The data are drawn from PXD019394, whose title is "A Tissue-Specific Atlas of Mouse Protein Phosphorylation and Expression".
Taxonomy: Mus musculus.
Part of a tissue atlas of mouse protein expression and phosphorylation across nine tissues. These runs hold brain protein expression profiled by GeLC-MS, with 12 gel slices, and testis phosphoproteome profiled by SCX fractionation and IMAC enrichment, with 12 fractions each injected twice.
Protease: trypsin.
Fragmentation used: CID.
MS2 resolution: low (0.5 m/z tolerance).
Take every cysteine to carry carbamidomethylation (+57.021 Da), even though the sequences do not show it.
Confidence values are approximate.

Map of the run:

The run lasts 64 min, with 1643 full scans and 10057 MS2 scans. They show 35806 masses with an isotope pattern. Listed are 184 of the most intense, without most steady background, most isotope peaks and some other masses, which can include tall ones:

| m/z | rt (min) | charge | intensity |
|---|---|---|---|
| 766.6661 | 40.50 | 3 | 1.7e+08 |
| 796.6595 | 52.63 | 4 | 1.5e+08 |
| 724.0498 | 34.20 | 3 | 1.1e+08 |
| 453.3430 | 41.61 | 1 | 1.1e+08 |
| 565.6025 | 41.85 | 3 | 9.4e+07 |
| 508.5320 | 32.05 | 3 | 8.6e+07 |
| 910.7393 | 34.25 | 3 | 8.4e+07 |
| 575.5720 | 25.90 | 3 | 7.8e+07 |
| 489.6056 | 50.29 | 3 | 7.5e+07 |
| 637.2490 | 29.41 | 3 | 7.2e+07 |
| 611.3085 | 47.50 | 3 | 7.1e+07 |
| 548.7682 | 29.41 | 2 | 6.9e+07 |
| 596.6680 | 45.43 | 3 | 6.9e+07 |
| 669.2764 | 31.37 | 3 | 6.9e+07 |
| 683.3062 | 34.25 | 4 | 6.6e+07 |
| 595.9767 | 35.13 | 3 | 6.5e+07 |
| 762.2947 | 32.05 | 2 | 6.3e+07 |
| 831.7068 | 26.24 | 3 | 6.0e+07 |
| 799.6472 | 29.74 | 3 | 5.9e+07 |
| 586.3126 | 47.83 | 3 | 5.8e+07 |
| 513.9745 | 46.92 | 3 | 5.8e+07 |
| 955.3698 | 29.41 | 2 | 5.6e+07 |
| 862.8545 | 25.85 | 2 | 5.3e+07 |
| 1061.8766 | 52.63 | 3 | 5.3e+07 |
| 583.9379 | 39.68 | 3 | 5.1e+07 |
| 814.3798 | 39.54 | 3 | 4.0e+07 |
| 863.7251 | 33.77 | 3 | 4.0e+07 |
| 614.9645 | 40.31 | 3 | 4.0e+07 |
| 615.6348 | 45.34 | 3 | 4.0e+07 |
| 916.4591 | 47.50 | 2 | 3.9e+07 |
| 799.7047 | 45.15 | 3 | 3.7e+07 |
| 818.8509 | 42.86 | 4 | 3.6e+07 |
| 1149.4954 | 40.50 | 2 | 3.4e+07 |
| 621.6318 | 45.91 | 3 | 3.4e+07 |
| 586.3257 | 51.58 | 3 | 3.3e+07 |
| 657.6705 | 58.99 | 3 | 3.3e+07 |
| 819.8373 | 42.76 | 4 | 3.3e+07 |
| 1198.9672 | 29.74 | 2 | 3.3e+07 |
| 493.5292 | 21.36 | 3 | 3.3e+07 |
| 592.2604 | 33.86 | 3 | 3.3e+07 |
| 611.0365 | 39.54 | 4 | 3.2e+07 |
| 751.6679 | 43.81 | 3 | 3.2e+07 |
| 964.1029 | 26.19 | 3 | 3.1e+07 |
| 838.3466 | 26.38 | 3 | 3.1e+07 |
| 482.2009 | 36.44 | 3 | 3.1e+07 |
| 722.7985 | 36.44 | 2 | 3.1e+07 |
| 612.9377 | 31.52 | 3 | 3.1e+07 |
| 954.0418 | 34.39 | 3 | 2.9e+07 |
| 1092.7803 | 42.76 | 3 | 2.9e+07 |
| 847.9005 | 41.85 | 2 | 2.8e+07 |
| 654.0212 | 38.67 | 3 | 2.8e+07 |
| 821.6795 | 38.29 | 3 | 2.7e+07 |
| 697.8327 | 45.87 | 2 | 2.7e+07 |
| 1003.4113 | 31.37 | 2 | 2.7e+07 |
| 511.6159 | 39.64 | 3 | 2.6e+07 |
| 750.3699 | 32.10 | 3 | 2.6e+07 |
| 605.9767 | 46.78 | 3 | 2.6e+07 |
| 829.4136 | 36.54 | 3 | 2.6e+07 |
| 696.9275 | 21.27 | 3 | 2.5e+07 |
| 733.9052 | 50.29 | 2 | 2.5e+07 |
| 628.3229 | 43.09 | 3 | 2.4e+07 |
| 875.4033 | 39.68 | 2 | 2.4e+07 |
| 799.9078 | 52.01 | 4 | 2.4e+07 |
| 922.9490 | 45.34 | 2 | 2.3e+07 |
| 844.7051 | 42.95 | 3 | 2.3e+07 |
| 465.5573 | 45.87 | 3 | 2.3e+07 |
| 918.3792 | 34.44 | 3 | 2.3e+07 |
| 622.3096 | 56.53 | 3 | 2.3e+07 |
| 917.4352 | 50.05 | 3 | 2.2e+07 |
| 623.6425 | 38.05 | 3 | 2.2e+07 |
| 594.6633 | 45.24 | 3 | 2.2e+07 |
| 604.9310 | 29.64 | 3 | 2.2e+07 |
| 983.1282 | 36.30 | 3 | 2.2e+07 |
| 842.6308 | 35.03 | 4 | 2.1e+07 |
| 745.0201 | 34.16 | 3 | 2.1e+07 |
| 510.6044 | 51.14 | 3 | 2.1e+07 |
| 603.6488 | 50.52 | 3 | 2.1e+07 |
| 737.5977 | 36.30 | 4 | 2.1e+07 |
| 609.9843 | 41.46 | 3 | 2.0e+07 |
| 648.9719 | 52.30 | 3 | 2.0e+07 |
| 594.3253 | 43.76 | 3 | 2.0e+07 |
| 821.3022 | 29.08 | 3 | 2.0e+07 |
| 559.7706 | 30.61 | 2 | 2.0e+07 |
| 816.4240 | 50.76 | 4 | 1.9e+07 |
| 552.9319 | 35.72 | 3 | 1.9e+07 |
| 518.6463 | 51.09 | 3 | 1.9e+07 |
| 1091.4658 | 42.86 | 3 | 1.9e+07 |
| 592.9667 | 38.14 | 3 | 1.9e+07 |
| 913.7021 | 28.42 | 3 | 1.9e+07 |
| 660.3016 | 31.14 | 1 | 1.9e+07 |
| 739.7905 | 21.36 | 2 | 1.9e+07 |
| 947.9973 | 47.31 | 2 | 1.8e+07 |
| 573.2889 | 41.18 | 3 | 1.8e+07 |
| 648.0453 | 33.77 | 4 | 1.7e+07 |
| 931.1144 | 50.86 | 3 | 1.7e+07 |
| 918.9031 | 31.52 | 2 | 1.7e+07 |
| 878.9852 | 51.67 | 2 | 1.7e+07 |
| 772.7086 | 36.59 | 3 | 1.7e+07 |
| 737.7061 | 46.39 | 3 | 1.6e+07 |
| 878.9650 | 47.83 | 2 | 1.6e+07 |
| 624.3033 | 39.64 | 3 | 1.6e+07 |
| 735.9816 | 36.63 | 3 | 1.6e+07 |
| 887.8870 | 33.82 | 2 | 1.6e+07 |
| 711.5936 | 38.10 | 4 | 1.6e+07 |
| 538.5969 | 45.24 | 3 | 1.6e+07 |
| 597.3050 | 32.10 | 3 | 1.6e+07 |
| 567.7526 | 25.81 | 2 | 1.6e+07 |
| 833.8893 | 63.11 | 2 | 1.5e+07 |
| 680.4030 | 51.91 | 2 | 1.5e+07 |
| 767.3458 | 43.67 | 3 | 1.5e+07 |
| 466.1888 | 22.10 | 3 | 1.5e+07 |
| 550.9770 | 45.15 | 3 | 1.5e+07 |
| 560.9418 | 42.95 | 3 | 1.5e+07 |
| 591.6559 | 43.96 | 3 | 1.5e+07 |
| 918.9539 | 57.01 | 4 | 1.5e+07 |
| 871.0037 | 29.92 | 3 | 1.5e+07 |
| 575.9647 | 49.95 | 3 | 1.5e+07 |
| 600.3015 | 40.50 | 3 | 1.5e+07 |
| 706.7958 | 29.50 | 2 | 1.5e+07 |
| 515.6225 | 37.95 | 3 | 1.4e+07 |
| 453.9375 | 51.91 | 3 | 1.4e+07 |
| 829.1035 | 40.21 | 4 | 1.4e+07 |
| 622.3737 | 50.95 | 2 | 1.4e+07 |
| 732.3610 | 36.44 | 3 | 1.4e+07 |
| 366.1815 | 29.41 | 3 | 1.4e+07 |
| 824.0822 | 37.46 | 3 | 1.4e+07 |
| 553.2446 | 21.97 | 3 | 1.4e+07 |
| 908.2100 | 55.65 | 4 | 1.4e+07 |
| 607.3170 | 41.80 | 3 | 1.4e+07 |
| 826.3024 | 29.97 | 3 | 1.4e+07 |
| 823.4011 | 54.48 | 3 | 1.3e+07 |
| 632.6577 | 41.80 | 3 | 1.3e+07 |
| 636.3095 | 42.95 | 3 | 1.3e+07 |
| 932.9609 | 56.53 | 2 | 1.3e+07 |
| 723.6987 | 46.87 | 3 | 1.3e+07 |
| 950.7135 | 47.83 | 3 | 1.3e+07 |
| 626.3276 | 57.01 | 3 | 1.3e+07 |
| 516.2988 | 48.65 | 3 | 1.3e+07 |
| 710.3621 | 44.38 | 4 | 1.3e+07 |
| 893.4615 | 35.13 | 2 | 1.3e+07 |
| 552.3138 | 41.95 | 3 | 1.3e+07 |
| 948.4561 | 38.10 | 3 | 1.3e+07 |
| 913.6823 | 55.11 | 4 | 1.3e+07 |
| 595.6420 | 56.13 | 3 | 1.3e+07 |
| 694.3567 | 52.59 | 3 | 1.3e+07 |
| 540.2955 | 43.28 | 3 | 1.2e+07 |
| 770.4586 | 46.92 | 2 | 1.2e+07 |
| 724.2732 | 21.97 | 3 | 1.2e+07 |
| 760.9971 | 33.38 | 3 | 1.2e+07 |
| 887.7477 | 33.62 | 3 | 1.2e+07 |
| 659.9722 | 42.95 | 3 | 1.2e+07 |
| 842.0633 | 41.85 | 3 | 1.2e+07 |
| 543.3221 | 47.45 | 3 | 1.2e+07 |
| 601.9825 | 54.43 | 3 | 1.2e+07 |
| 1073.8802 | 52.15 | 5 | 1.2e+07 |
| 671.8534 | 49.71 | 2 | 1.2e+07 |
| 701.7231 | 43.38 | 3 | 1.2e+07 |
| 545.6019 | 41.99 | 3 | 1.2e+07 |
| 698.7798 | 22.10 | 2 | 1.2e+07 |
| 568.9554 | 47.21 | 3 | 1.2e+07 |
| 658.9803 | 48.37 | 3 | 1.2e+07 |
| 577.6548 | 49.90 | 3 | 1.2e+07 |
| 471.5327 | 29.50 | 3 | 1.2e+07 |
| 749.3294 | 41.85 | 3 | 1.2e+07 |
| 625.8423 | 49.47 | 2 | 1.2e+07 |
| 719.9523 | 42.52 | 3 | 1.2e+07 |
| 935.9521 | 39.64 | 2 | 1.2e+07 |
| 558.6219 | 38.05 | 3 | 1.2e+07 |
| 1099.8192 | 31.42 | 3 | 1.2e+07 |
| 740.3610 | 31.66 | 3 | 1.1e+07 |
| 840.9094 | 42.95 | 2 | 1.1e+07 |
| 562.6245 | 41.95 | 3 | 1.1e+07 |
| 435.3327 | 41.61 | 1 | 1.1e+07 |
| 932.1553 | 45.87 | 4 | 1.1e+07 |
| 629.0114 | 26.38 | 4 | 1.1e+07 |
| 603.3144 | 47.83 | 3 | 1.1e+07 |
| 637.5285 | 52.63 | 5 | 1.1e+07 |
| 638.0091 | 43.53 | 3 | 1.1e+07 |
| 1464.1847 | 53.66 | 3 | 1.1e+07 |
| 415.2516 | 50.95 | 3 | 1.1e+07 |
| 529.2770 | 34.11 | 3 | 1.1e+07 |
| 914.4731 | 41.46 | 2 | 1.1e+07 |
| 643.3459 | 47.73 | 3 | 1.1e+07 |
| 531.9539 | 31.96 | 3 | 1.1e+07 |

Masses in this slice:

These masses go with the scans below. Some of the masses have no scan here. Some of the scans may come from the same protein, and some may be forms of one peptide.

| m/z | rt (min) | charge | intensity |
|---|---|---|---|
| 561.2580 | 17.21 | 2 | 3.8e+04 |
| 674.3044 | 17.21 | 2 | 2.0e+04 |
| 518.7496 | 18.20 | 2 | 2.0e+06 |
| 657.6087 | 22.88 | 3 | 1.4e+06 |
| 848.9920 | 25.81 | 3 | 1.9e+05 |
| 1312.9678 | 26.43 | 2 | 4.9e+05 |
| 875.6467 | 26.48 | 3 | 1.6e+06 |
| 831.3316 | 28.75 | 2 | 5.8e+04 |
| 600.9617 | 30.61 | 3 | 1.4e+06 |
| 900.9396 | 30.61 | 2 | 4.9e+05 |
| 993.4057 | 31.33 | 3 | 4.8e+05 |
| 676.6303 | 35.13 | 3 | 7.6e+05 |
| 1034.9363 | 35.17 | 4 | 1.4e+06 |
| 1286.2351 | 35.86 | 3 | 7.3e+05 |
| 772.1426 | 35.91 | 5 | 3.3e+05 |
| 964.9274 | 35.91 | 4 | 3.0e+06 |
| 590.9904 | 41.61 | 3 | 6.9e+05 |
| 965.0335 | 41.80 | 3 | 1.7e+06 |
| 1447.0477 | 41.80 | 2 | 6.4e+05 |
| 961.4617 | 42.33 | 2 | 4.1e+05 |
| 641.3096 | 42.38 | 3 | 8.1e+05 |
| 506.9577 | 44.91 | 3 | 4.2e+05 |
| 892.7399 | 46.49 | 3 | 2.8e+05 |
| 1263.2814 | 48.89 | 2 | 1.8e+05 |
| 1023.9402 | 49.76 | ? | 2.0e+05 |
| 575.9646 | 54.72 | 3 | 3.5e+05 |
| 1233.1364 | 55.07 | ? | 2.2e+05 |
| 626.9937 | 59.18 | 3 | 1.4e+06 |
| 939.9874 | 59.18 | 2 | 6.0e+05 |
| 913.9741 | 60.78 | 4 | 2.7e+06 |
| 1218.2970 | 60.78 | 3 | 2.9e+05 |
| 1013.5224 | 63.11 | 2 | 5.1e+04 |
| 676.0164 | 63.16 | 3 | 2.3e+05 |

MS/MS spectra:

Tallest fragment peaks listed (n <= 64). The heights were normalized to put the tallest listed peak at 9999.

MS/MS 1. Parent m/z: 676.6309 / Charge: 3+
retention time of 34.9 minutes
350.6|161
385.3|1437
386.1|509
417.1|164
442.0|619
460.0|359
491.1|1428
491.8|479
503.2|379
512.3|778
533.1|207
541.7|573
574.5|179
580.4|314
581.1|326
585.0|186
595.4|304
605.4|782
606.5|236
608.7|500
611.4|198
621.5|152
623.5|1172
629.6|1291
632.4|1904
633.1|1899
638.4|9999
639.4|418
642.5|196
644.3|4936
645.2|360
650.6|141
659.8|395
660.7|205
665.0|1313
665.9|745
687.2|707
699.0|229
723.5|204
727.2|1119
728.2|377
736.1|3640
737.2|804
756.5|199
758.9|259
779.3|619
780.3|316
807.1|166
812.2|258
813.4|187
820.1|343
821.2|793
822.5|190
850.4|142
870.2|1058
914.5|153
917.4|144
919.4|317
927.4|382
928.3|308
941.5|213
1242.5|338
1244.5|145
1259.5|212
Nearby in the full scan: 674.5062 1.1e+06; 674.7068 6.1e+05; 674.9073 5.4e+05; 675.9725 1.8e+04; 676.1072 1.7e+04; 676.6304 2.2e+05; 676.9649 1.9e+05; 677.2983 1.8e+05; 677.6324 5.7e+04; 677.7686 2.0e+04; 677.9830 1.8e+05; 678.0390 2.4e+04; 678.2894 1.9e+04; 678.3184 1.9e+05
Marked peaks: y(9)++ = 595.4, y(12)++ +PPS = 736.1, y(12)+++ = 491.1, y(15)+++ +ETS[Phospho] = 623.5, b(10) = 1259.5, b(15)++ = 927.4, b(4)-H3PO4 = 460.0, b(10)-H3PO4++ = 581.1, y(3)-H2O or y(6)++ = 385.3, y(11)-H3PO4++ or y(10)++ = 638.4, y(14)++ or b(14)++ = 870.2, p-H3PO4+++ = 644.3
Possible sequences: {"CETS[Phospho]PPSS[Phospho]PRPLRLDR": "50%", "CET[Phospho]SPPSS[Phospho]PRPLRLDR": "40%"}
Protein: Liprin-alpha 1 (Ppfia1, B8QI33)

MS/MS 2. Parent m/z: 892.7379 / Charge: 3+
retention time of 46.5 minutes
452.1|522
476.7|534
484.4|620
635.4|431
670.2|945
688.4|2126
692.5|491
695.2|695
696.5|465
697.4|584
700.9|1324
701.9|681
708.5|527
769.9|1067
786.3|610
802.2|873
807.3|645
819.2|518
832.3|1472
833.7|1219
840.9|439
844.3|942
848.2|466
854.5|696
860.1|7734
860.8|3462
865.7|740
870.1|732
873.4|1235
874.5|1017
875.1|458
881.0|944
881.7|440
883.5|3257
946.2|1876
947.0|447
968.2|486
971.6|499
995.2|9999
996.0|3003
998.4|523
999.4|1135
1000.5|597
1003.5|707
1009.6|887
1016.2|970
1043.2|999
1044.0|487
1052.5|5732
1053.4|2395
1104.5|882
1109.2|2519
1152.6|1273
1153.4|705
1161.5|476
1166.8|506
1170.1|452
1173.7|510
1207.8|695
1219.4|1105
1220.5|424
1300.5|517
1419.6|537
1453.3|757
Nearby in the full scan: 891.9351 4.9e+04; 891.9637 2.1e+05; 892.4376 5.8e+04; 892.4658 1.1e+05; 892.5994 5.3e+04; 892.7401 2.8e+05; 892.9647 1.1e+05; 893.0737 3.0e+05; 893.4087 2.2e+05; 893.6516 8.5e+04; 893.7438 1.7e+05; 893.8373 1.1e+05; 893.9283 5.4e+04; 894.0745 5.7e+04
Marked peaks: y(8)++ = 476.7, y(10) +VT = 1152.6, y(12)++ +FT = 700.9, y(14)++ +FD = 832.3, y(17)++ +PND = 995.2, y(18)++ +D = 1052.5, y(19)++ +L = 1109.2, b(7) = 688.4, b(11) = 1161.5, b(22)++ = 1173.7, y(8)-H3PO4 = 854.5, y(18)-H3PO4++ = 1003.5, b(7)-H2O = 670.2, y(17)-H3PO4++ or y(16)++ = 946.2, p-H3PO4+++ = 860.1
Possible sequences: {"VGDTSLDPNDFDFTVTGRGS[Phospho]PSRR": "70%", "VGDTSLDPNDFDFTVTGRGSPS[Phospho]RR": "20%"}
Protein: Methyl-CpG-binding protein 2 (Mecp2, Q9Z2D6)

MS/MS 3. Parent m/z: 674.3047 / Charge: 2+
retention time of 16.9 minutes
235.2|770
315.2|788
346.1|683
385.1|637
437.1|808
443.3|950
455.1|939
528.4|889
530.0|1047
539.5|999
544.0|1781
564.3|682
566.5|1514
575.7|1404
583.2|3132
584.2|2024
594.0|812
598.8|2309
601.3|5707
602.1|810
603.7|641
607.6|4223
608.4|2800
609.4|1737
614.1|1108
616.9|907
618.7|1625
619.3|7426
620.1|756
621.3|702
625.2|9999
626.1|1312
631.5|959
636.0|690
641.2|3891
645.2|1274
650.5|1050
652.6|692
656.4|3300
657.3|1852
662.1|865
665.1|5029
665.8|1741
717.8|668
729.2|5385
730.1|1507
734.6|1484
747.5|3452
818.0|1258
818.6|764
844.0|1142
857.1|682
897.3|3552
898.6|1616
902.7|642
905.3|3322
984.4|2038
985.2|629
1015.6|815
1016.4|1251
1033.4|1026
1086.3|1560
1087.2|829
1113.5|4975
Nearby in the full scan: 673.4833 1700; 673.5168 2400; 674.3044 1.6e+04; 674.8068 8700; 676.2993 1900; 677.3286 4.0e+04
Marked peaks: y(2) +TD = 235.2, y(6) = 619.3, y(7) +K = 747.5, y(9) +SA = 905.3, y(10) +Q = 1033.4, y(13)++ +GAA = 616.9, b(4) = 315.2, b(5) +Q = 443.3, b(6) +S = 530.0, b(7) +A = 601.3, b(8) +K = 729.2, b(10) +PA = 897.3, b(11) +S = 984.4, b(12) +E = 1113.5, y(3)-H2O = 346.1, y(10)-NH3 = 1016.4, b(7)-H2O = 583.2, p-H2O++ = 665.1, b(7) M+1 = 602.1, y(6) M+1 = 620.1, b(8) M+1 = 730.1, b(11) M+1 = 985.2
Possible sequences: {"DGAAQSAKPASETD": "99%"}
Protein: E3 ubiquitin-protein ligase RNF114 (Rnf114, Q9ET26)

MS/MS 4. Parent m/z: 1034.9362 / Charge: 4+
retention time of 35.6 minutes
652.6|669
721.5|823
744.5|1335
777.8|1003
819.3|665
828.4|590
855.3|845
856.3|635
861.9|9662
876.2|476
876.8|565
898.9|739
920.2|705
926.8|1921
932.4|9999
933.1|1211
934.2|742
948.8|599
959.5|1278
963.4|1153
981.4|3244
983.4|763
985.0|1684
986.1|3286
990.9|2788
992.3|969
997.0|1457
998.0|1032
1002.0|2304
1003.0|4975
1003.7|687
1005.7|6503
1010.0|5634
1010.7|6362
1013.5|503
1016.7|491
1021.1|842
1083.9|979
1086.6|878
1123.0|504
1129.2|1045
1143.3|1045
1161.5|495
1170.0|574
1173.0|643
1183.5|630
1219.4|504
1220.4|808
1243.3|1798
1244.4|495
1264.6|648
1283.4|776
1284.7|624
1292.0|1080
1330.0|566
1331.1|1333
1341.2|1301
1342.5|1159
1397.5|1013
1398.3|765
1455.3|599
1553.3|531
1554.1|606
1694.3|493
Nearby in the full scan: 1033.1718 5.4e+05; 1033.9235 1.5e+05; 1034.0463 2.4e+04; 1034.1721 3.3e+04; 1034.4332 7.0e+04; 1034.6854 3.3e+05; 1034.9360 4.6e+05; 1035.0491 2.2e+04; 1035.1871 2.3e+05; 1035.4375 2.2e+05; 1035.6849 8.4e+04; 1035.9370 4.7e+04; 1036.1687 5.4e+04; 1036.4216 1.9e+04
Marked peaks: y(13)++ = 744.5, y(16)++ +HGD = 898.9, y(18)++ +GD = 985.0, y(21)++ +NSD = 1143.3, y(23)++ +TV = 1243.3, y(24)++ +P = 1292.0, y(24)+++ = 861.9, y(26)++ +PD = 1397.5, y(26)+++ = 932.4, y(27)++ +D = 1455.3, y(28)+++ +P = 1003.0, b(13)++ = 777.8, b(19)++ = 1083.9, b(21)++ +GD = 1170.0, y(22)-H2O++ = 1183.5, p-H3PO4++++ = 1010.0
Possible sequences: {"VEDKT[Phospho]PS[Phospho]PDPDPDPTVNSDGDHGDLAPCKVEENTAQK at M+2": "75%", "VEDKT[Phospho]PS[Phospho]PDPDPDPTVN[Deamidated]SDGDHGDLAPCKVEENTAQK at M+1": "5%"}
Protein: Tubby-related protein 2 (Tulp2, P46686), if the peptide is right

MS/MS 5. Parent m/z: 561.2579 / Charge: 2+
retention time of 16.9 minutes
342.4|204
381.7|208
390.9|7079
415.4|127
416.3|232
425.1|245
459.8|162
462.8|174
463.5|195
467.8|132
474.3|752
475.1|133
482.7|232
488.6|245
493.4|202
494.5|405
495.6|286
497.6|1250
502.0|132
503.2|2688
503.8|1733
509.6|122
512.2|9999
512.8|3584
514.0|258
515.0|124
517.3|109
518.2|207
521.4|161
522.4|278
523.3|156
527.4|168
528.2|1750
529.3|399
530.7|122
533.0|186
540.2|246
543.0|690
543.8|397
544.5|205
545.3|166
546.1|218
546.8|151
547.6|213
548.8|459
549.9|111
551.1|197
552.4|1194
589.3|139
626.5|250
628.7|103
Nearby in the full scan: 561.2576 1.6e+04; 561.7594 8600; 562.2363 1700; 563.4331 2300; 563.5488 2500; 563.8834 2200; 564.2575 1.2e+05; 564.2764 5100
Marked peaks: no assignments
Possible sequences: not identified

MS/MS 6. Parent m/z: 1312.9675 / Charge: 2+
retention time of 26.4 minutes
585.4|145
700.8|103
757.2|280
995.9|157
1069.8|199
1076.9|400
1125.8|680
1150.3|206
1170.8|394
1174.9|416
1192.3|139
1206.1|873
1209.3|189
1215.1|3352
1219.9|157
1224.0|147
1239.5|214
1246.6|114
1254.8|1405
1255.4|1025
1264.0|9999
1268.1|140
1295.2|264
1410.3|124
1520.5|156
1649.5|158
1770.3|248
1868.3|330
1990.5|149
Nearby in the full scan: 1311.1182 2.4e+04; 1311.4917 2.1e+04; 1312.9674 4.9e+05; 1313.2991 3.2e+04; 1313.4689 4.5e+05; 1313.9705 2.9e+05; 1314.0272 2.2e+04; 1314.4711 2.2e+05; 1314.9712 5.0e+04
Marked peaks: y(15) = 1868.3, b(7) = 757.2, b(10) +RS[Phospho]E = 1209.3, b(17) = 1990.5, b(20)++ +NED = 1174.9, b(21)++ +E = 1239.5, y(15)-H3PO4 = 1770.3, y(20)-H3PO4++ = 1170.8, b(14)-H3PO4 = 1520.5, b(15)-H3PO4 = 1649.5, b(20)-H3PO4++ = 1125.8, p-H3PO4++ = 1264.0
Possible sequences: {"ADRLEGDRS[Phospho]EGS[Phospho]GQENENEDEE": "90%"}
Protein: DDB1- and CUL4-associated factor 6 (Dcaf6, Q9DC22)

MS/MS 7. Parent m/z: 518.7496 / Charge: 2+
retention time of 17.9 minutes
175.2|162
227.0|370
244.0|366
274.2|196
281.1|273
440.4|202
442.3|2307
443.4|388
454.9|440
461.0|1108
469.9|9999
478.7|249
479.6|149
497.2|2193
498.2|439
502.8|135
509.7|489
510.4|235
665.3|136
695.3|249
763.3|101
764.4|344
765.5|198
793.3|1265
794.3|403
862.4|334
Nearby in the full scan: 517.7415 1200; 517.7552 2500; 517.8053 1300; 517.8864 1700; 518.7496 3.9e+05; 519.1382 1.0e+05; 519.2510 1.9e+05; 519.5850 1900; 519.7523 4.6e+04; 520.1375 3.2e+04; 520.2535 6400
Marked peaks: y(1) +R = 175.2, y(2) +V = 274.2, y(7) = 793.3, b(2) +RS = 244.0, b(4) +TP = 442.3, b(7) +S[Phospho]GP = 763.3, y(5)-H3PO4 = 497.2, y(7)-H3PO4 = 695.3, b(2)-NH3 = 227.0, b(7)-H3PO4 = 665.3, b(8)-H3PO4 = 764.4, p-H3PO4++ = 469.9, p-H2O++ = 509.7, b(4) M+1 = 443.4, y(5)-H3PO4 M+1 = 498.2, b(8)-H3PO4 M+1 = 765.5, y(7) M+1 = 794.3
Possible sequences: {"RSTPS[Phospho]GPVR": "40%", "RST[Phospho]PSGPVR": "35%", "SRPS[Phospho]SPAVR": "10%"}
Protein: RNA binding motif protein, X-linked-like-1 (Rbmxl1, Q91VM5), if the peptide is right

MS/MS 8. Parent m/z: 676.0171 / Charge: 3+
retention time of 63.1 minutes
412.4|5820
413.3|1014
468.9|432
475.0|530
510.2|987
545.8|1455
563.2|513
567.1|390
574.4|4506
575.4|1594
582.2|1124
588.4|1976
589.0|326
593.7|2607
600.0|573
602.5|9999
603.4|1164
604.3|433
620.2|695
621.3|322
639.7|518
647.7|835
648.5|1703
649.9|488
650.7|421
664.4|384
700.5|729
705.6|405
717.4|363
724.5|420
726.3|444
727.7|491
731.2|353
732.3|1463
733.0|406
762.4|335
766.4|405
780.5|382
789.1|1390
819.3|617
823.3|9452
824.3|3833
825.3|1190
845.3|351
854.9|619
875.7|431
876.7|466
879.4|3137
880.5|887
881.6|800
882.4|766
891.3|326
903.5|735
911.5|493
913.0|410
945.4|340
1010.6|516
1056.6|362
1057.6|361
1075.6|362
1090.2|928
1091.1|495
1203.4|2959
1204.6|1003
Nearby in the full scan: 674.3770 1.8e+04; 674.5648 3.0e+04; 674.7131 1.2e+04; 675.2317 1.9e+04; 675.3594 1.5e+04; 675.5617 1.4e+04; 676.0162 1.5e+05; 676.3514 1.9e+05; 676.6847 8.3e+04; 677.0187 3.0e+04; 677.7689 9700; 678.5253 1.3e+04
Marked peaks: y(5) = 563.2, y(6) +Y = 726.3, y(7) +P = 823.3, y(7)++ = 412.4, y(10)++ +PNL = 574.4, y(11)++ +F = 647.7, y(14)++ +DLD = 819.3, b(6) = 732.3, b(7) +F = 879.4, b(9)++ +PN = 545.8, b(10) +L = 1203.4, b(10)++ = 602.5, b(13)++ +PYL = 789.1, b(10)-NH3++ or b(10)-H2O++ = 593.7, y(7) M+1 = 824.3, b(7) M+1 = 880.5
Possible sequences: {"FKLDLDFPNLPYLMDGK": "99%"}
Protein: Glutathione S-transferase Mu 5 (Gstm5, P48774)

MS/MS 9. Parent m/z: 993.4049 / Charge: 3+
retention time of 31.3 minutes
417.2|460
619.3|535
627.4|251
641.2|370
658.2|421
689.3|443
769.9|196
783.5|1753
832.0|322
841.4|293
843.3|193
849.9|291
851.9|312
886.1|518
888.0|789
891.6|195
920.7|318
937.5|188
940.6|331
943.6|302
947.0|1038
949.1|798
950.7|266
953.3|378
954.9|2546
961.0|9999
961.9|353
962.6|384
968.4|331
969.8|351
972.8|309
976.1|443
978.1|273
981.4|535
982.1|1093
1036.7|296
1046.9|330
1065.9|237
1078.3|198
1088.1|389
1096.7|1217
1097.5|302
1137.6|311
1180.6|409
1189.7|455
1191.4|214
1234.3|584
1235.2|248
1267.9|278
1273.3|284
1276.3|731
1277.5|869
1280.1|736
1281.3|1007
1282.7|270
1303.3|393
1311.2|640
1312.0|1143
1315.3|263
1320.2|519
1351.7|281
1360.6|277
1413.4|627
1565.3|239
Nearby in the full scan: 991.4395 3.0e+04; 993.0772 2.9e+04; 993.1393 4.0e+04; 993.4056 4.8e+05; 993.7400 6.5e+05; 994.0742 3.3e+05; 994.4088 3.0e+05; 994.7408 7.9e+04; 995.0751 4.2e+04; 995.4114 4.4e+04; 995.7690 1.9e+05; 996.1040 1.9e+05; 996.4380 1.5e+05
Marked peaks: y(5) = 619.3, y(14)++ = 783.5, y(15)++ +H = 851.9, y(20)++ = 1096.7, b(12) = 1276.3, b(13) +H = 1413.4, b(24)++ = 1281.3, y(25)-H3PO4++ = 1311.2, b(7)-H3PO4 = 689.3, b(13)-H3PO4++ = 658.2, b(19)-H3PO4++ = 972.8, p-H3PO4+++ = 961.0
Possible sequences: {"MKSSS[Phospho]SVTTSEAHPSTPCSSDDSDLER": "35%", "MKSS[Phospho]SSVTTSEAHPSTPCSSDDSDLER": "25%", "MKS[Phospho]SSSVTTSEAHPSTPCSSDDSDLER": "20%", "MKSSSS[Phospho]VTTSEAHPSTPCSSDDSDLER": "10%"}
Protein: Vasodilator-stimulated phosphoprotein (Vasp, P70460)

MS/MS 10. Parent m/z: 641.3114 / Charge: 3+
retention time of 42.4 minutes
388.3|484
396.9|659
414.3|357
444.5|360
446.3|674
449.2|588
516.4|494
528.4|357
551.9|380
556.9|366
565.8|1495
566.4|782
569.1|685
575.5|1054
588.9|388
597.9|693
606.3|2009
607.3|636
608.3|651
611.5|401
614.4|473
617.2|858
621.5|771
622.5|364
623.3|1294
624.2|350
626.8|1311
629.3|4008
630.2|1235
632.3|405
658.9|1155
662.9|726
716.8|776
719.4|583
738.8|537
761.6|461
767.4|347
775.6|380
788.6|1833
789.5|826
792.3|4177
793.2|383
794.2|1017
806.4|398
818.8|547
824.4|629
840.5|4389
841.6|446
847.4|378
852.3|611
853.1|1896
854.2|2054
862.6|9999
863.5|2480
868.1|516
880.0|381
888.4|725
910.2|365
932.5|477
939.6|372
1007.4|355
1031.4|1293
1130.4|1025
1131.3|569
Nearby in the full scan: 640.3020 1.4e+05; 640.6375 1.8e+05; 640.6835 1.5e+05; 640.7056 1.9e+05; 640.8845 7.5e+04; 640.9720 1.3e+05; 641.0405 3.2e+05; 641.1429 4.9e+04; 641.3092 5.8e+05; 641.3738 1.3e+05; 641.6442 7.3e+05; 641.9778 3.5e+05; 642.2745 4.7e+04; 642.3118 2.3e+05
Marked peaks: y(5) = 606.3, y(6) +W = 792.3, y(14)++ = 862.6, y(14)+++ = 575.5, b(9) = 1031.4, b(10) +V = 1130.4, b(10)++ = 565.8, b(11)++ +W = 658.9, b(12)++ +C = 738.8, b(14)++ +NG = 824.4, y(5) M+1 = 607.3, y(6) M+1 = 793.2, b(10) M+1 = 1131.3
Possible sequences: {"VVLEKDTMDVWCNGQK": "99%"}
Protein: Fas apoptotic inhibitory molecule 1 (Faim, Q9WUD8)

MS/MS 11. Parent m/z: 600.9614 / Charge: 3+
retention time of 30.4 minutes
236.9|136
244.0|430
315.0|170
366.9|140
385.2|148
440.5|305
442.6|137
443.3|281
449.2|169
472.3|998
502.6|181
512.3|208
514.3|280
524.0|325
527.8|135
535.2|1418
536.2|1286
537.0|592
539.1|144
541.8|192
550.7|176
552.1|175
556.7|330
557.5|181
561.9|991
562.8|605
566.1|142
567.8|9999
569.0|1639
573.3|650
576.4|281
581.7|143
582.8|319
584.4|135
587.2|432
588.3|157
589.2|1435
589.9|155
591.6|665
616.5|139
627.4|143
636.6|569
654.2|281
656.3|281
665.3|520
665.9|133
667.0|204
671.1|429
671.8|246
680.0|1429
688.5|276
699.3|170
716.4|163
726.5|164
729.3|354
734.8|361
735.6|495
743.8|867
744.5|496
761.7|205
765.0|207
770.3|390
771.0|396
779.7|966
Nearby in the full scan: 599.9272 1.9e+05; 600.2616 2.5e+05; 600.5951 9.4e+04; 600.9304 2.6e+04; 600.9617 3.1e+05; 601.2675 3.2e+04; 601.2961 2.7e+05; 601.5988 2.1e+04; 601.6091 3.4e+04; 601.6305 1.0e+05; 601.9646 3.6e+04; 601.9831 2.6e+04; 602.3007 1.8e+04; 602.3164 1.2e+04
Relative to scan 3, the neutral mass is about 453.27 Da heavier. The peaks in common include scan 3's b(5) and b(8). Shifted by that mass: that scan's y(2) to 688.5 (y(6) here).
Marked peaks: y(4) = 472.3, y(5) +D = 587.2, y(6) +T = 688.5, y(13)++ = 680.0, y(14)++ +Q = 743.8, y(15)++ +A = 779.7, b(5) = 443.3, b(8) +SAK = 729.3, b(14)++ = 665.3, y(5) M+1 = 588.3
Possible sequences: {"DGAAQSAKPASETDPLSR": "99%"}
Protein: E3 ubiquitin-protein ligase RNF114 (Rnf114, Q9ET26)

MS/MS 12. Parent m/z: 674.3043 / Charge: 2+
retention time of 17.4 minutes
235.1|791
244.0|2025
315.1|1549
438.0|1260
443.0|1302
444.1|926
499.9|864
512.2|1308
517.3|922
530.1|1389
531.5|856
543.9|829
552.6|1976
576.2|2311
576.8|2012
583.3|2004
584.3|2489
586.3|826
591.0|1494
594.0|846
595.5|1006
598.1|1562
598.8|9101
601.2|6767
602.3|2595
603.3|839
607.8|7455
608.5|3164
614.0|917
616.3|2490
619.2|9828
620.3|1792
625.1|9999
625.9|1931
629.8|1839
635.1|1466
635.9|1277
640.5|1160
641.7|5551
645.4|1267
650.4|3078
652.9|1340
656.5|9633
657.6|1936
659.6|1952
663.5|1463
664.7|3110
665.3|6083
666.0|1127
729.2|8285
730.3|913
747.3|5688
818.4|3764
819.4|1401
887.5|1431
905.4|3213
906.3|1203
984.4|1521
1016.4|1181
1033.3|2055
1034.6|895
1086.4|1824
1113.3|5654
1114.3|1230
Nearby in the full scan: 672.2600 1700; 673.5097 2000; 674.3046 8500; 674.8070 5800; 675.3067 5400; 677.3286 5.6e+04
The same precursor as scan 3. Shared peaks include that scan's b(8), b(11), b(12), y(2), y(6), y(7), y(9) and y(10).
Marked peaks: y(2) +TD = 235.1, y(6) = 619.2, y(7) +K = 747.3, y(8) +A = 818.4, y(9) +S = 905.4, y(10) +Q = 1033.3, y(10)++ = 517.3, b(3) +DGA = 244.0, b(4) +A = 315.1, b(5) +Q = 443.0, b(6) +S = 530.1, b(7) +A = 601.2, b(8) +K = 729.2, b(11) +PAS = 984.4, b(12) +E = 1113.3, y(10)-NH3 = 1016.4, b(6)-H2O = 512.2, b(13)++ or y(13)-H2O++ = 607.8, p-H2O++ = 665.3, b(7) M+1 = 602.3, y(6) M+1 = 620.3, b(8) M+1 = 730.3, y(8) M+1 = 819.4, y(9) M+1 = 906.3, b(12) M+1 = 1114.3
Possible sequences: {"DGAAQSAKPASETD": "99%"}
Protein: E3 ubiquitin-protein ligase RNF114 (Rnf114, Q9ET26)

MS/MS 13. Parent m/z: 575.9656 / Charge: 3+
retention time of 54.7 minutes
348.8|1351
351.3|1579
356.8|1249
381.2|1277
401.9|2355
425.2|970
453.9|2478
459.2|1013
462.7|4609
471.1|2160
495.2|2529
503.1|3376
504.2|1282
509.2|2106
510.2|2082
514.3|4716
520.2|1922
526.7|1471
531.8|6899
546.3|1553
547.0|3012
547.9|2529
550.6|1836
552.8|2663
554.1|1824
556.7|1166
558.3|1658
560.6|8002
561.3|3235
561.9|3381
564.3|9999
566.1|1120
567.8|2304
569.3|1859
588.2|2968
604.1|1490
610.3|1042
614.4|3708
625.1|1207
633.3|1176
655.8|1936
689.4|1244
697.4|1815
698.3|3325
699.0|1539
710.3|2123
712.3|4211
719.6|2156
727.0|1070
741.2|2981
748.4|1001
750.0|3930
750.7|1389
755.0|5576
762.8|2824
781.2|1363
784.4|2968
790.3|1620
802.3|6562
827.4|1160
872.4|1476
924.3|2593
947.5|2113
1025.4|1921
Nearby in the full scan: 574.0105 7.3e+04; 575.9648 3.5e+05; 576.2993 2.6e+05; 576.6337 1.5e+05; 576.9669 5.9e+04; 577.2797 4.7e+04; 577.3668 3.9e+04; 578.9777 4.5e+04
Marked peaks: y(5) = 588.2, y(6)++ +I = 351.3, y(7) +T = 802.3, y(7)++ = 401.9, y(9)++ +FY = 556.7, y(10)++ +D = 614.4, b(6)++ = 381.2, b(7) +Y = 924.3, b(7)++ = 462.7, b(8) +T = 1025.4, b(11)++ +IQE = 698.3, b(12)++ +L = 755.0, b(13)++ +A = 790.3
Possible sequences: {"DLRNDFYTIQELAK": "98%"}
Protein: RIKEN cDNA 4930544G11 gene (4930544G11Rik, Q9CR99)

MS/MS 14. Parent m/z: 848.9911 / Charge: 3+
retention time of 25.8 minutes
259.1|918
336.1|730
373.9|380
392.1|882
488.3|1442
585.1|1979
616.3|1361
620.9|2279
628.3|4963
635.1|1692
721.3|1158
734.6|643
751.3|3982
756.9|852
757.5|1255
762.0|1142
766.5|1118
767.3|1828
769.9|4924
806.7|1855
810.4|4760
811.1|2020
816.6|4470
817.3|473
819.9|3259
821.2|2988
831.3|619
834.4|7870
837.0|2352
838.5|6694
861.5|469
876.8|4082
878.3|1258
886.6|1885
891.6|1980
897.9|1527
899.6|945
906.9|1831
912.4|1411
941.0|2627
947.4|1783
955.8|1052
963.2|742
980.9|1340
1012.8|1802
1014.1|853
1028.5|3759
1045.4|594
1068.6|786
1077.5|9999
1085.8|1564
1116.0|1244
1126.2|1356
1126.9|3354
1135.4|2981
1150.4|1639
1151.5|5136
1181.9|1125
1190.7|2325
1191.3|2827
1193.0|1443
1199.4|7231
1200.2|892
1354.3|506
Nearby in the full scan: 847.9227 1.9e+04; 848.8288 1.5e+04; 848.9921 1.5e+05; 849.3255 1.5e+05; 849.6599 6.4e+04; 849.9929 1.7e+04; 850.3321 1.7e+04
Marked peaks: y(3) +DEE = 392.1, y(5) +NE = 635.1, y(7) +NE = 878.3, y(9) +QE = 1135.4, y(17)++ = 980.9, y(18)++ +E = 1045.4, b(7) = 757.5, b(14)++ = 769.9, b(15)++ +E = 834.4, b(16)++ +N = 891.6, b(17)++ +E = 955.8, b(18)++ +N = 1012.8, b(19)++ +E = 1077.5, b(21)++ +DE = 1199.4, y(2)-H2O = 259.1, b(12)-H3PO4++ = 628.3, b(17)-H3PO4++ = 906.9, b(19)-H3PO4++ = 1028.5, b(19)-H2O++ = 1068.6, b(20)-H3PO4++ = 1085.8, b(21)-H3PO4++ = 1150.4, b(21)-H2O++ = 1190.7, p-H3PO4+++ = 816.6
Possible sequences: {"ADRLEGDRSEGS[Phospho]GQENENEDEE": "70%", "ADRLEGDRS[Phospho]EGSGQENENEDEE": "25%"}
Protein: DDB1- and CUL4-associated factor 6 (Dcaf6, Q9DC22)

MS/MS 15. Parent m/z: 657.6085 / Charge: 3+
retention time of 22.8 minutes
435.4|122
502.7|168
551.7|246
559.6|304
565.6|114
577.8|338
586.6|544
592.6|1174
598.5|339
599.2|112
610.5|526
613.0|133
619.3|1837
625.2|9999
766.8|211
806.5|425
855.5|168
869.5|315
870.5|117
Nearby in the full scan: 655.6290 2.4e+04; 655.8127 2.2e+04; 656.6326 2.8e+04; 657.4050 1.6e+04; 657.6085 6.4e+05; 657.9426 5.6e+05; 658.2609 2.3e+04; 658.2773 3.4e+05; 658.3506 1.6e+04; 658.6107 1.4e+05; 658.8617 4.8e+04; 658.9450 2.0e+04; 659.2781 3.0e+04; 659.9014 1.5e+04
Marked peaks: y(5) = 559.6, b(4) = 592.6, b(14)-H3PO4++ = 806.5, p-H3PO4+++ = 625.2
Possible sequences: {"S[Phospho]RS[Phospho]TS[Phospho]KSKPNVPAESR": "10%", "S[Phospho]RSTS[Phospho]KS[Phospho]KPNVPAESR": "10%", "S[Phospho]RS[Phospho]TSKS[Phospho]KPNVPAESR": "10%", "SRS[Phospho]TS[Phospho]KS[Phospho]KPNVPAESR": "5%"}
Protein: Serine/arginine-rich splicing factor 4 (Srsf4, Q8VE97), if the peptide is right

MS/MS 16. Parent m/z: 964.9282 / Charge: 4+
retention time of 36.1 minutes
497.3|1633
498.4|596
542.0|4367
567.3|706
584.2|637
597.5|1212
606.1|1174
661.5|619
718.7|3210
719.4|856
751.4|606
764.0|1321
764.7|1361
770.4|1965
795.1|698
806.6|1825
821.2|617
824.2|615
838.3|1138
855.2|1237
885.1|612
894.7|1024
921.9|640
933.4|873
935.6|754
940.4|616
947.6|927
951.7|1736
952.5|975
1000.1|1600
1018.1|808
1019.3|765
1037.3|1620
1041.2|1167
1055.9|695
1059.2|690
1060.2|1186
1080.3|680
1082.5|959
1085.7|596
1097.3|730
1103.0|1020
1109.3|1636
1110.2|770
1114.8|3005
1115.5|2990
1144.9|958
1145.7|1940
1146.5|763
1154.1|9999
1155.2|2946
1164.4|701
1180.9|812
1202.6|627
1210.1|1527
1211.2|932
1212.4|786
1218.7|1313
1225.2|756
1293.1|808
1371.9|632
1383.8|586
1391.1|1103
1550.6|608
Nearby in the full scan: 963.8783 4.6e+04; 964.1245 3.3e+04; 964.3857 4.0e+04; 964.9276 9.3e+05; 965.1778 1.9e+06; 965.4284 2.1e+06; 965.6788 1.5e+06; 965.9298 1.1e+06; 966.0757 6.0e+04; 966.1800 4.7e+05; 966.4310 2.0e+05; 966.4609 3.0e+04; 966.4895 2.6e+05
Marked peaks: y(9) = 1082.5, y(9)++ = 542.0, y(12)++ +PEQ = 718.7, y(16)++ = 933.4, y(21)++ = 1154.1, y(25)++ = 1391.1, y(27)+++ +SM = 1000.1, y(30)+++ +SQE = 1114.8, b(11) = 1164.4, b(14) +EEQ = 1550.6, b(5)-H2O = 497.3, b(6)-H2O = 584.2, b(5)-H2O M+1 = 498.4
Possible sequences: {"EGTNLSQESMSEEQPTATASENVPEQPPDS[Phospho]PPHKK": "90%"}
Protein: PWWP domain-containing DNA repair factor 3B (Pwwp3b, Q4VA55)

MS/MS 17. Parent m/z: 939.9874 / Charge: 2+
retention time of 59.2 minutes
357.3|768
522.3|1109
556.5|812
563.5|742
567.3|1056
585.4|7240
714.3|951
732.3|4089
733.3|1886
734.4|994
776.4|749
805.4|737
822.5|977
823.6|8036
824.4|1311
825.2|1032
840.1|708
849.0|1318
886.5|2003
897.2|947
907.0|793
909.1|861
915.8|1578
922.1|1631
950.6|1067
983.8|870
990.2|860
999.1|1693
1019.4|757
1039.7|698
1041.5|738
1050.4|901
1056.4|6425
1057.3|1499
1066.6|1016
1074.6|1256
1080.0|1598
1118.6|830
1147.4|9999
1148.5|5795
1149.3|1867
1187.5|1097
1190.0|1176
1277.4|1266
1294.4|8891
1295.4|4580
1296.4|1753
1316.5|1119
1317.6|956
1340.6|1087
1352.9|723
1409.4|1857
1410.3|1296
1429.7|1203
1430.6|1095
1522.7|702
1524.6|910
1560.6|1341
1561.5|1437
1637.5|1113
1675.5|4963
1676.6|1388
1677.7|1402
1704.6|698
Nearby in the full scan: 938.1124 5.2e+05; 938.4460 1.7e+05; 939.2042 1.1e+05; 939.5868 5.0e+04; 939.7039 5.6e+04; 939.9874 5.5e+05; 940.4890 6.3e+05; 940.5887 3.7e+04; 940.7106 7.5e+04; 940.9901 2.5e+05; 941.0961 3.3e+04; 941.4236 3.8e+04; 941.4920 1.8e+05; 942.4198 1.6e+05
Compared with scan 8, the neutral mass is about 147.07 Da lighter. Moved by the same mass: that scan's b(6) to 585.4 (b(5) here), b(7) to 732.3 (b(6) here), b(10) to 1056.4 (b(9) here).
Marked peaks: y(9) = 1050.4, y(10) +P = 1147.4, y(11) +F = 1294.4, y(12) +D = 1409.4, y(13) +L = 1522.7, y(14) +D = 1637.5, b(3) +KLD = 357.3, b(5) +LD = 585.4, b(6) +F = 732.3, b(9) +PNL = 1056.4, b(11) +PY = 1316.5, b(12) +L = 1429.7, b(13) +M = 1560.6, b(14) +D = 1675.5, y(7)-H2O = 805.4, y(11)-NH3 = 1277.4, b(5)-H2O = 567.3, b(6)-H2O = 714.3, a(15) = 1704.6, b(6) M+1 = 733.3, b(9) M+1 = 1057.3, y(10) M+1 = 1148.5, y(11) M+1 = 1295.4, b(11) M+1 = 1317.6, y(12) M+1 = 1410.3, b(12) M+1 = 1430.6, b(13) M+1 = 1561.5, b(14) M+1 = 1676.6
Possible sequences: {"KLDLDFPNLPYLMDGK": "99%"}
Protein: Glutathione S-transferase Mu 5 (Gstm5, P48774)

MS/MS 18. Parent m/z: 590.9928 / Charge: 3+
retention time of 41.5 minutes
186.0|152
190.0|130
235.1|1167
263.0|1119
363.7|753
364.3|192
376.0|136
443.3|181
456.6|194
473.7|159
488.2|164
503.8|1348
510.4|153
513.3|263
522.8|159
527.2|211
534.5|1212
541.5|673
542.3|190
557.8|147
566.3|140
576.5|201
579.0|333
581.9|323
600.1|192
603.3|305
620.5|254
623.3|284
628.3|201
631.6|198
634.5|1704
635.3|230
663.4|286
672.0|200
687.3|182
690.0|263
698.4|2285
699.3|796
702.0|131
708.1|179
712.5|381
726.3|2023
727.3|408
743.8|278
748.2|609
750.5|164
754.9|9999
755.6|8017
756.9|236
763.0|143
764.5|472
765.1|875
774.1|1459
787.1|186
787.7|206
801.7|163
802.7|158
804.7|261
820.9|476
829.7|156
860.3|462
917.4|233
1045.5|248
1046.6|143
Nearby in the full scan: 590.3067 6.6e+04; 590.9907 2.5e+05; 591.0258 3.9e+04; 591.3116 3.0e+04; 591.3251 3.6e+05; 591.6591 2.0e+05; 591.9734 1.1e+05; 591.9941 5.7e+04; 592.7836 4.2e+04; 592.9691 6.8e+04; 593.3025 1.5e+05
Marked peaks: y(6) = 726.3, y(6)++ = 363.7, y(10)++ = 541.5, y(12)++ +VS = 634.5, y(13)++ +Q = 698.4, y(14)++ +L = 754.9, b(2) +YV = 263.0, b(5) +LQV = 603.3, b(8) +SGL = 860.3, b(9) +G = 917.4, b(10) +K = 1045.5, b(12)++ +PP = 620.5, b(14)++ +QC = 764.5, a(2) = 235.1, y(14)+++ or y(9)-H2O++ = 503.8, y(6) M+1 = 727.3, b(10) M+1 = 1046.6
Possible sequences: {"YVLQVSGLGKPPQCPK": "99%"}
Protein: CRS4C-6 (AY761185, Q5ERI8)

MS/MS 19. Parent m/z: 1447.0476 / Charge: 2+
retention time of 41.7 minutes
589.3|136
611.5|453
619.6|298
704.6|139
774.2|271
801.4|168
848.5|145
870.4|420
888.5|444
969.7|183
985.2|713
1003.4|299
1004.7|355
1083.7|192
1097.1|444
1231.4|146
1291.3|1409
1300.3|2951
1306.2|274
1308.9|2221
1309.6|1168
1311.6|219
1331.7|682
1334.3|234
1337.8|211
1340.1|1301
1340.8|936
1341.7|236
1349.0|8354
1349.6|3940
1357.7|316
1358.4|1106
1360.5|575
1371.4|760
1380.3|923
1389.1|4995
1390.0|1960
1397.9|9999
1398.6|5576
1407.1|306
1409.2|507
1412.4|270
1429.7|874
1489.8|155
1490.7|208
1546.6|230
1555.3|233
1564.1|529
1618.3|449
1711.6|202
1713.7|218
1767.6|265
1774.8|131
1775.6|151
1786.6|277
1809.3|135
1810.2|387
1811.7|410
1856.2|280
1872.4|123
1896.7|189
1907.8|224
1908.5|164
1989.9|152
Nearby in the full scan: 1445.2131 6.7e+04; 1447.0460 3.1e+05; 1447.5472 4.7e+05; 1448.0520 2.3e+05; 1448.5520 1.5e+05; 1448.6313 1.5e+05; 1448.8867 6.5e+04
Marked peaks: y(5) = 589.3, y(7) +PD = 801.4, y(8) +S = 888.5, y(9) +D = 1003.4, y(12) +ELD = 1360.5, b(5) = 611.5, b(6) +Y = 774.2, y(8)-H2O = 870.4, y(15)-H2O = 1767.6, b(10)-H3PO4 = 1306.2, b(15)-H3PO4 = 1907.8, p-H3PO4++ = 1397.9
Possible sequences: {"NRKPDYS[Phospho]S[Phospho]S[Phospho]EEELDDSPDVLDSR": "60%", "NRKPDY[Phospho]S[Phospho]SS[Phospho]EEELDDSPDVLDSR": "15%", "NRKPDY[Phospho]S[Phospho]S[Phospho]SEEELDDSPDVLDSR": "10%", "NRKPDY[Phospho]SS[Phospho]S[Phospho]EEELDDSPDVLDSR": "5%"}
Protein: Biorientation of chromosomes in cell division protein 1-like 1 (Bod1l, E9Q6J5)

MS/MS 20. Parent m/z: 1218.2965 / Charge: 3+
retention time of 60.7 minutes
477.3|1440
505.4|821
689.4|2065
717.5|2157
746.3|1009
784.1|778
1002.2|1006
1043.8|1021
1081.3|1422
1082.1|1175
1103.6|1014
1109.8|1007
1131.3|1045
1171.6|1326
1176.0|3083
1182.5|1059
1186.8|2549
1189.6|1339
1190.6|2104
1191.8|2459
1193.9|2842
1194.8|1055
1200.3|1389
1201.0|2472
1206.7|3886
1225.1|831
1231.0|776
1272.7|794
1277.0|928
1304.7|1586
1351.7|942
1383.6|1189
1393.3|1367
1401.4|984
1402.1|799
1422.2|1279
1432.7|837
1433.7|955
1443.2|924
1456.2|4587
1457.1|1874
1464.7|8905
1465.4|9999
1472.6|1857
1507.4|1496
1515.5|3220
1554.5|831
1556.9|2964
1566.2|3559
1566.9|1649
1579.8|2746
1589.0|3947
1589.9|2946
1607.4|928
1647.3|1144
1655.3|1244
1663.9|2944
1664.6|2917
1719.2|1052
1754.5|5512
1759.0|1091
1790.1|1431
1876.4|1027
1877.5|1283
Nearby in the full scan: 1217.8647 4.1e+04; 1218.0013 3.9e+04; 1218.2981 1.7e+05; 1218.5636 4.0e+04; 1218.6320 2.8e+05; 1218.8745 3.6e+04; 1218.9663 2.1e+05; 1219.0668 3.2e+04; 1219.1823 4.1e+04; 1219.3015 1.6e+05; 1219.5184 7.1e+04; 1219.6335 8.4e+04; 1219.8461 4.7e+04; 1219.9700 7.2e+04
Marked peaks: y(4) = 477.3, y(11) = 1189.6, y(12) +D = 1304.7, y(13) +K = 1432.7, y(17) = 1790.1, y(22)++ = 1131.3, y(24)++ +AQ = 1231.0, y(26)++ +EI = 1351.7, y(28)++ +PE = 1464.7, y(29)++ +T = 1515.5, y(30)++ +T = 1566.2, y(32)+++ +PV = 1109.8, b(14)++ = 746.3, b(23)+++ = 784.1, b(31)++ = 1589.0, y(11)-H2O = 1171.6, y(30)-H2O++ = 1556.9, b(5)-H2O = 505.4, b(17)-H2O = 1759.0, b(31)-H2O++ = 1579.8, b(16) or y(32)++ = 1663.9
Possible sequences: {"[Gln->pyro-Glu]-QSKPVTTPEEIAQVATISANGDKDIGNIISDAMKK": "90%"}
Protein: 60 kDa heat shock protein, mitochondrial (Hspd1, P63038)

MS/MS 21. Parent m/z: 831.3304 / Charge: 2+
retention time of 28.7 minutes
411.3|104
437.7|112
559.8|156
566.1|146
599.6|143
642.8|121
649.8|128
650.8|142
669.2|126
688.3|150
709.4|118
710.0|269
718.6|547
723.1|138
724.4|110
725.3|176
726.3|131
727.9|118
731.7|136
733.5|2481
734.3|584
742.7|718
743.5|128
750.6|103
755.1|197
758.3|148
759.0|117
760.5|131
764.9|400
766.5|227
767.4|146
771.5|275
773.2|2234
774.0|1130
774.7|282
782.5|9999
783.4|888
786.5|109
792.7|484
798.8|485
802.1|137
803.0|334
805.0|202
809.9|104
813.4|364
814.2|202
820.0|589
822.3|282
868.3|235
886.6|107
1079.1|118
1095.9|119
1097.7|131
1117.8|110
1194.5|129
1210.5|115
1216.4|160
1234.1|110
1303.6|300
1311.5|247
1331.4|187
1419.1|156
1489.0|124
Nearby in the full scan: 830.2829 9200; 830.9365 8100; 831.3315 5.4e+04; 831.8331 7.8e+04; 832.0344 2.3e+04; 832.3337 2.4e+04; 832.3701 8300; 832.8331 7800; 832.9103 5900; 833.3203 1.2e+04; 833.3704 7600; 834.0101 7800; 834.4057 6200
Marked peaks: p-H3PO4++ = 782.5, p-H2O++ = 822.3
Possible sequences: {"RSS[Phospho]DGSLS[Phospho]HEDLAK": "45%", "RS[Phospho]SDGSLS[Phospho]HEDLAK": "25%", "RSS[Phospho]DGS[Phospho]LSHEDLAK": "15%", "RS[Phospho]SDGS[Phospho]LSHEDLAK": "5%"}
Protein: Liprin-alpha 1 (Ppfia1, B8QI33)

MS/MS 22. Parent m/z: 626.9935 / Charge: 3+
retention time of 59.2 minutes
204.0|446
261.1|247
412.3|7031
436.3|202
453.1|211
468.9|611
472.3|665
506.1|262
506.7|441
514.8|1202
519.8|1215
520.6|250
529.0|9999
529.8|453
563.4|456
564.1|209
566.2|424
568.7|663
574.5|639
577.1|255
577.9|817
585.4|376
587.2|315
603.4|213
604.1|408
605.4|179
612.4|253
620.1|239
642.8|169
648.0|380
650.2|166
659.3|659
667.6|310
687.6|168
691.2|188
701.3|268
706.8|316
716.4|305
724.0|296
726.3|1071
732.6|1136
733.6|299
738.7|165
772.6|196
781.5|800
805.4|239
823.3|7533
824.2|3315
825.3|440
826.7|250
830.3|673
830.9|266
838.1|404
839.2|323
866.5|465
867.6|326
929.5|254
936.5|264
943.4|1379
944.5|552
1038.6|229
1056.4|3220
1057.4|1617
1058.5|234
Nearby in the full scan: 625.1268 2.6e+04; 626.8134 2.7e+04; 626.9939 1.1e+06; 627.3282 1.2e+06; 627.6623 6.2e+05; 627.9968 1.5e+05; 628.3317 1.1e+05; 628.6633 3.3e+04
Same neutral mass as scan 17, in a different charge state and at about the same time. The peaks in common include scan 17's b(5), b(6) and b(9).
Marked peaks: y(2) +GK = 204.0, y(5) +LMD = 563.4, y(6) +Y = 726.3, y(7) +P = 823.3, y(7)++ = 412.3, y(8) +L = 936.5, y(11)++ +FPN = 648.0, b(5) = 585.4, b(6) +F = 732.6, b(8) +PN = 943.4, b(8)++ = 472.3, b(9) +L = 1056.4, b(9)++ = 529.0, b(9)-H2O++ = 519.8, b(6) M+1 = 733.6, y(7) M+1 = 824.2, b(8) M+1 = 944.5, b(9) M+1 = 1057.4
Possible sequences: {"KLDLDFPNLPYLMDGK": "99%"}
Protein: Glutathione S-transferase Mu 5 (Gstm5, P48774)

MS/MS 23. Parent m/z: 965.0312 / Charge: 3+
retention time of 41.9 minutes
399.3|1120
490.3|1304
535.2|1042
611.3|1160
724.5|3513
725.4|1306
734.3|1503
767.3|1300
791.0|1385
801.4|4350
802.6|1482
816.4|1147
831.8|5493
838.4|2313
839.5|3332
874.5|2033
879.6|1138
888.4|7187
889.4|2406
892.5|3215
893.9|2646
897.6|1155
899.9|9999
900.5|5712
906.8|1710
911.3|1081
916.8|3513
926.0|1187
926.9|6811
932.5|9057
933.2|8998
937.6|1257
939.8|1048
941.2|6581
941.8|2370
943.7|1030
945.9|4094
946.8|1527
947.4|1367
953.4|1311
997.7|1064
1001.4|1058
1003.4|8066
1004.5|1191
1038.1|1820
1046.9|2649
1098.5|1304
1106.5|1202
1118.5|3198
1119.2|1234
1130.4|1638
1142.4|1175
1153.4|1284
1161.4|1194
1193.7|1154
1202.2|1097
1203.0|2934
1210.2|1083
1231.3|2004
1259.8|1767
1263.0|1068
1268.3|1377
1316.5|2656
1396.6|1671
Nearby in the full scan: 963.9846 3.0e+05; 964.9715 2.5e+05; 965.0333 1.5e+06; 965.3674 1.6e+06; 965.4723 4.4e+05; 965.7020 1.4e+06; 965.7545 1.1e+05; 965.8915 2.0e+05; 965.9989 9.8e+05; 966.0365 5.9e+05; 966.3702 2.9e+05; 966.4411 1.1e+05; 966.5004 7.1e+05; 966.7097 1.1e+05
Marked peaks: y(4) = 490.3, y(7) +PDV = 801.4, y(8) +S = 888.4, y(9) +D = 1003.4, y(10) +D = 1118.5, y(18)++ = 1142.4, b(3) +NRK = 399.3, b(5) +PD = 611.3, b(11)++ = 767.3, b(12)++ +E = 831.8, b(14)++ +LD = 945.9, b(16)++ +DS = 1046.9, b(21)++ = 1316.5, y(21)-H3PO4++ = 1263.0, b(13)-H3PO4++ = 839.5, b(16)-H3PO4++ = 997.7, b(20)-H3PO4++ = 1210.2, p-H3PO4+++ = 932.5, y(7) M+1 = 802.6, y(8) M+1 = 889.4, y(9) M+1 = 1004.5
Possible sequences: {"NRKPDYS[Phospho]S[Phospho]S[Phospho]EEELDDSPDVLDSR": "60%", "NRKPDY[Phospho]SS[Phospho]S[Phospho]EEELDDSPDVLDSR": "10%", "NRKPDY[Phospho]S[Phospho]SS[Phospho]EEELDDSPDVLDSR": "10%", "NRKPDY[Phospho]S[Phospho]S[Phospho]SEEELDDSPDVLDSR": "10%"}
Protein: Biorientation of chromosomes in cell division protein 1-like 1 (Bod1l, E9Q6J5)

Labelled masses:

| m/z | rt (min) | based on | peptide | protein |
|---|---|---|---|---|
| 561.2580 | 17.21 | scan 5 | not assigned | - |
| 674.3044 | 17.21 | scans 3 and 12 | DGAAQSAKPASETD | Rnf114 |
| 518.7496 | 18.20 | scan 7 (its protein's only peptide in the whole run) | RSTPS[Phospho]GPVR (only a guess) | Rbmxl1, if the peptide is right (rests on one peptide) |
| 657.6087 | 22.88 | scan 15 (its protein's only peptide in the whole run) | S[Phospho]RS[Phospho]TS[Phospho]KSKPNVPAESR (only a guess) | Srsf4, if the peptide is right (rests on one peptide) |
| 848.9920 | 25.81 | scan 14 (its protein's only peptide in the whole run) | ADRLEGDRSEGS[Phospho]GQENENEDEE (site uncertain) | Dcaf6 (rests on one peptide) |
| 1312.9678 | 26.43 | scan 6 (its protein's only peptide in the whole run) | ADRLEGDRS[Phospho]EGS[Phospho]GQENENEDEE | Dcaf6 (rests on one peptide) |
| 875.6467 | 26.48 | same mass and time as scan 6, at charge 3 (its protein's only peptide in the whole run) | ADRLEGDRS[Phospho]EGS[Phospho]GQENENEDEE | Dcaf6 (rests on one peptide) |
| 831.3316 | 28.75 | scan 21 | RSS[Phospho]DGSLS[Phospho]HEDLAK (site uncertain) | Ppfia1 |
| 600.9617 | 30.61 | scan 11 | DGAAQSAKPASETDPLSR | Rnf114 |
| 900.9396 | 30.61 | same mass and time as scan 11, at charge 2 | DGAAQSAKPASETDPLSR | Rnf114 |
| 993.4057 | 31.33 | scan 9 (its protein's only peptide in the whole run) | MKSSS[Phospho]SVTTSEAHPSTPCSSDDSDLER (site uncertain) | Vasp (rests on one peptide) |
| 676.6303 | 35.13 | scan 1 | CETS[Phospho]PPSS[Phospho]PRPLRLDR (site uncertain) | Ppfia1 |
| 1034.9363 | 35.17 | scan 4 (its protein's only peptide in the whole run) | VEDKT[Phospho]PS[Phospho]PDPDPDPTVNSDGDHGDLAPCKVEENTAQK at M+2 (uncertain) | Tulp2, if the peptide is right (rests on one peptide) |
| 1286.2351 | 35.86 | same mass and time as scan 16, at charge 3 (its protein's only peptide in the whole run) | EGTNLSQESMSEEQPTATASENVPEQPPDS[Phospho]PPHKK | Pwwp3b (rests on one peptide) |
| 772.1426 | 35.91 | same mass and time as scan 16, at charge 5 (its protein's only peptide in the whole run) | EGTNLSQESMSEEQPTATASENVPEQPPDS[Phospho]PPHKK | Pwwp3b (rests on one peptide) |
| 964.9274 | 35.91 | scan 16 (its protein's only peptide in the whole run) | EGTNLSQESMSEEQPTATASENVPEQPPDS[Phospho]PPHKK | Pwwp3b (rests on one peptide) |
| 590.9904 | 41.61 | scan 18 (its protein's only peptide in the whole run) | YVLQVSGLGKPPQCPK | CRS4C-6 (Q5ERI8) (rests on one peptide) |
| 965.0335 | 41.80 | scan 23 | NRKPDYS[Phospho]S[Phospho]S[Phospho]EEELDDSPDVLDSR (site uncertain) | Bod1l |
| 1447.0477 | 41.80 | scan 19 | NRKPDYS[Phospho]S[Phospho]S[Phospho]EEELDDSPDVLDSR (site uncertain) | Bod1l |
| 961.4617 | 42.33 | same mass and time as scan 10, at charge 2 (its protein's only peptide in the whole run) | VVLEKDTMDVWCNGQK | Faim (rests on one peptide) |
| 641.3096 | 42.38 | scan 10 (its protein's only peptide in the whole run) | VVLEKDTMDVWCNGQK | Faim (rests on one peptide) |
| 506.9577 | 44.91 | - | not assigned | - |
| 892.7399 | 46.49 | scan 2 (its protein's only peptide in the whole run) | VGDTSLDPNDFDFTVTGRGS[Phospho]PSRR (site uncertain) | Mecp2 (rests on one peptide) |
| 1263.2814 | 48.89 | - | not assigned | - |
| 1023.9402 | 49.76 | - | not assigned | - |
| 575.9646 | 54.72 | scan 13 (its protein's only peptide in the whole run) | DLRNDFYTIQELAK | RIKEN cDNA 4930544G11 gene (Q9CR99) (rests on one peptide) |
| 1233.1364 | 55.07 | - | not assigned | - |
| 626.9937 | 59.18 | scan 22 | KLDLDFPNLPYLMDGK | Gstm5 |
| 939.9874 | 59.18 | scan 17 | KLDLDFPNLPYLMDGK | Gstm5 |
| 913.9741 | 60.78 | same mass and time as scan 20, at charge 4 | [Gln->pyro-Glu]-QSKPVTTPEEIAQVATISANGDKDIGNIISDAMKK | Hspd1 |
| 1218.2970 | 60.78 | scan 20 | [Gln->pyro-Glu]-QSKPVTTPEEIAQVATISANGDKDIGNIISDAMKK | Hspd1 |
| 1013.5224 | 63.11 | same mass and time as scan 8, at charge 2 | FKLDLDFPNLPYLMDGK | Gstm5 |
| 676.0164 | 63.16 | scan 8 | FKLDLDFPNLPYLMDGK | Gstm5 |

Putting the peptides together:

- Scans 1 and 21: 2 peptides of Liprin-alpha 1 (Ppfia1, B8QI33). These scans cover residues 237-250 and 772-787 of its 1267 residues.
- Scans 3, 11 and 12: 2 peptides of E3 ubiquitin-protein ligase RNF114 (Rnf114, Q9ET26). These scans cover residues 10-27 of its 229 residues.
- Scans 8, 17 and 22: 2 peptides of Glutathione S-transferase Mu 5 (Gstm5, P48774). These scans cover residues 54-70 of its 224 residues.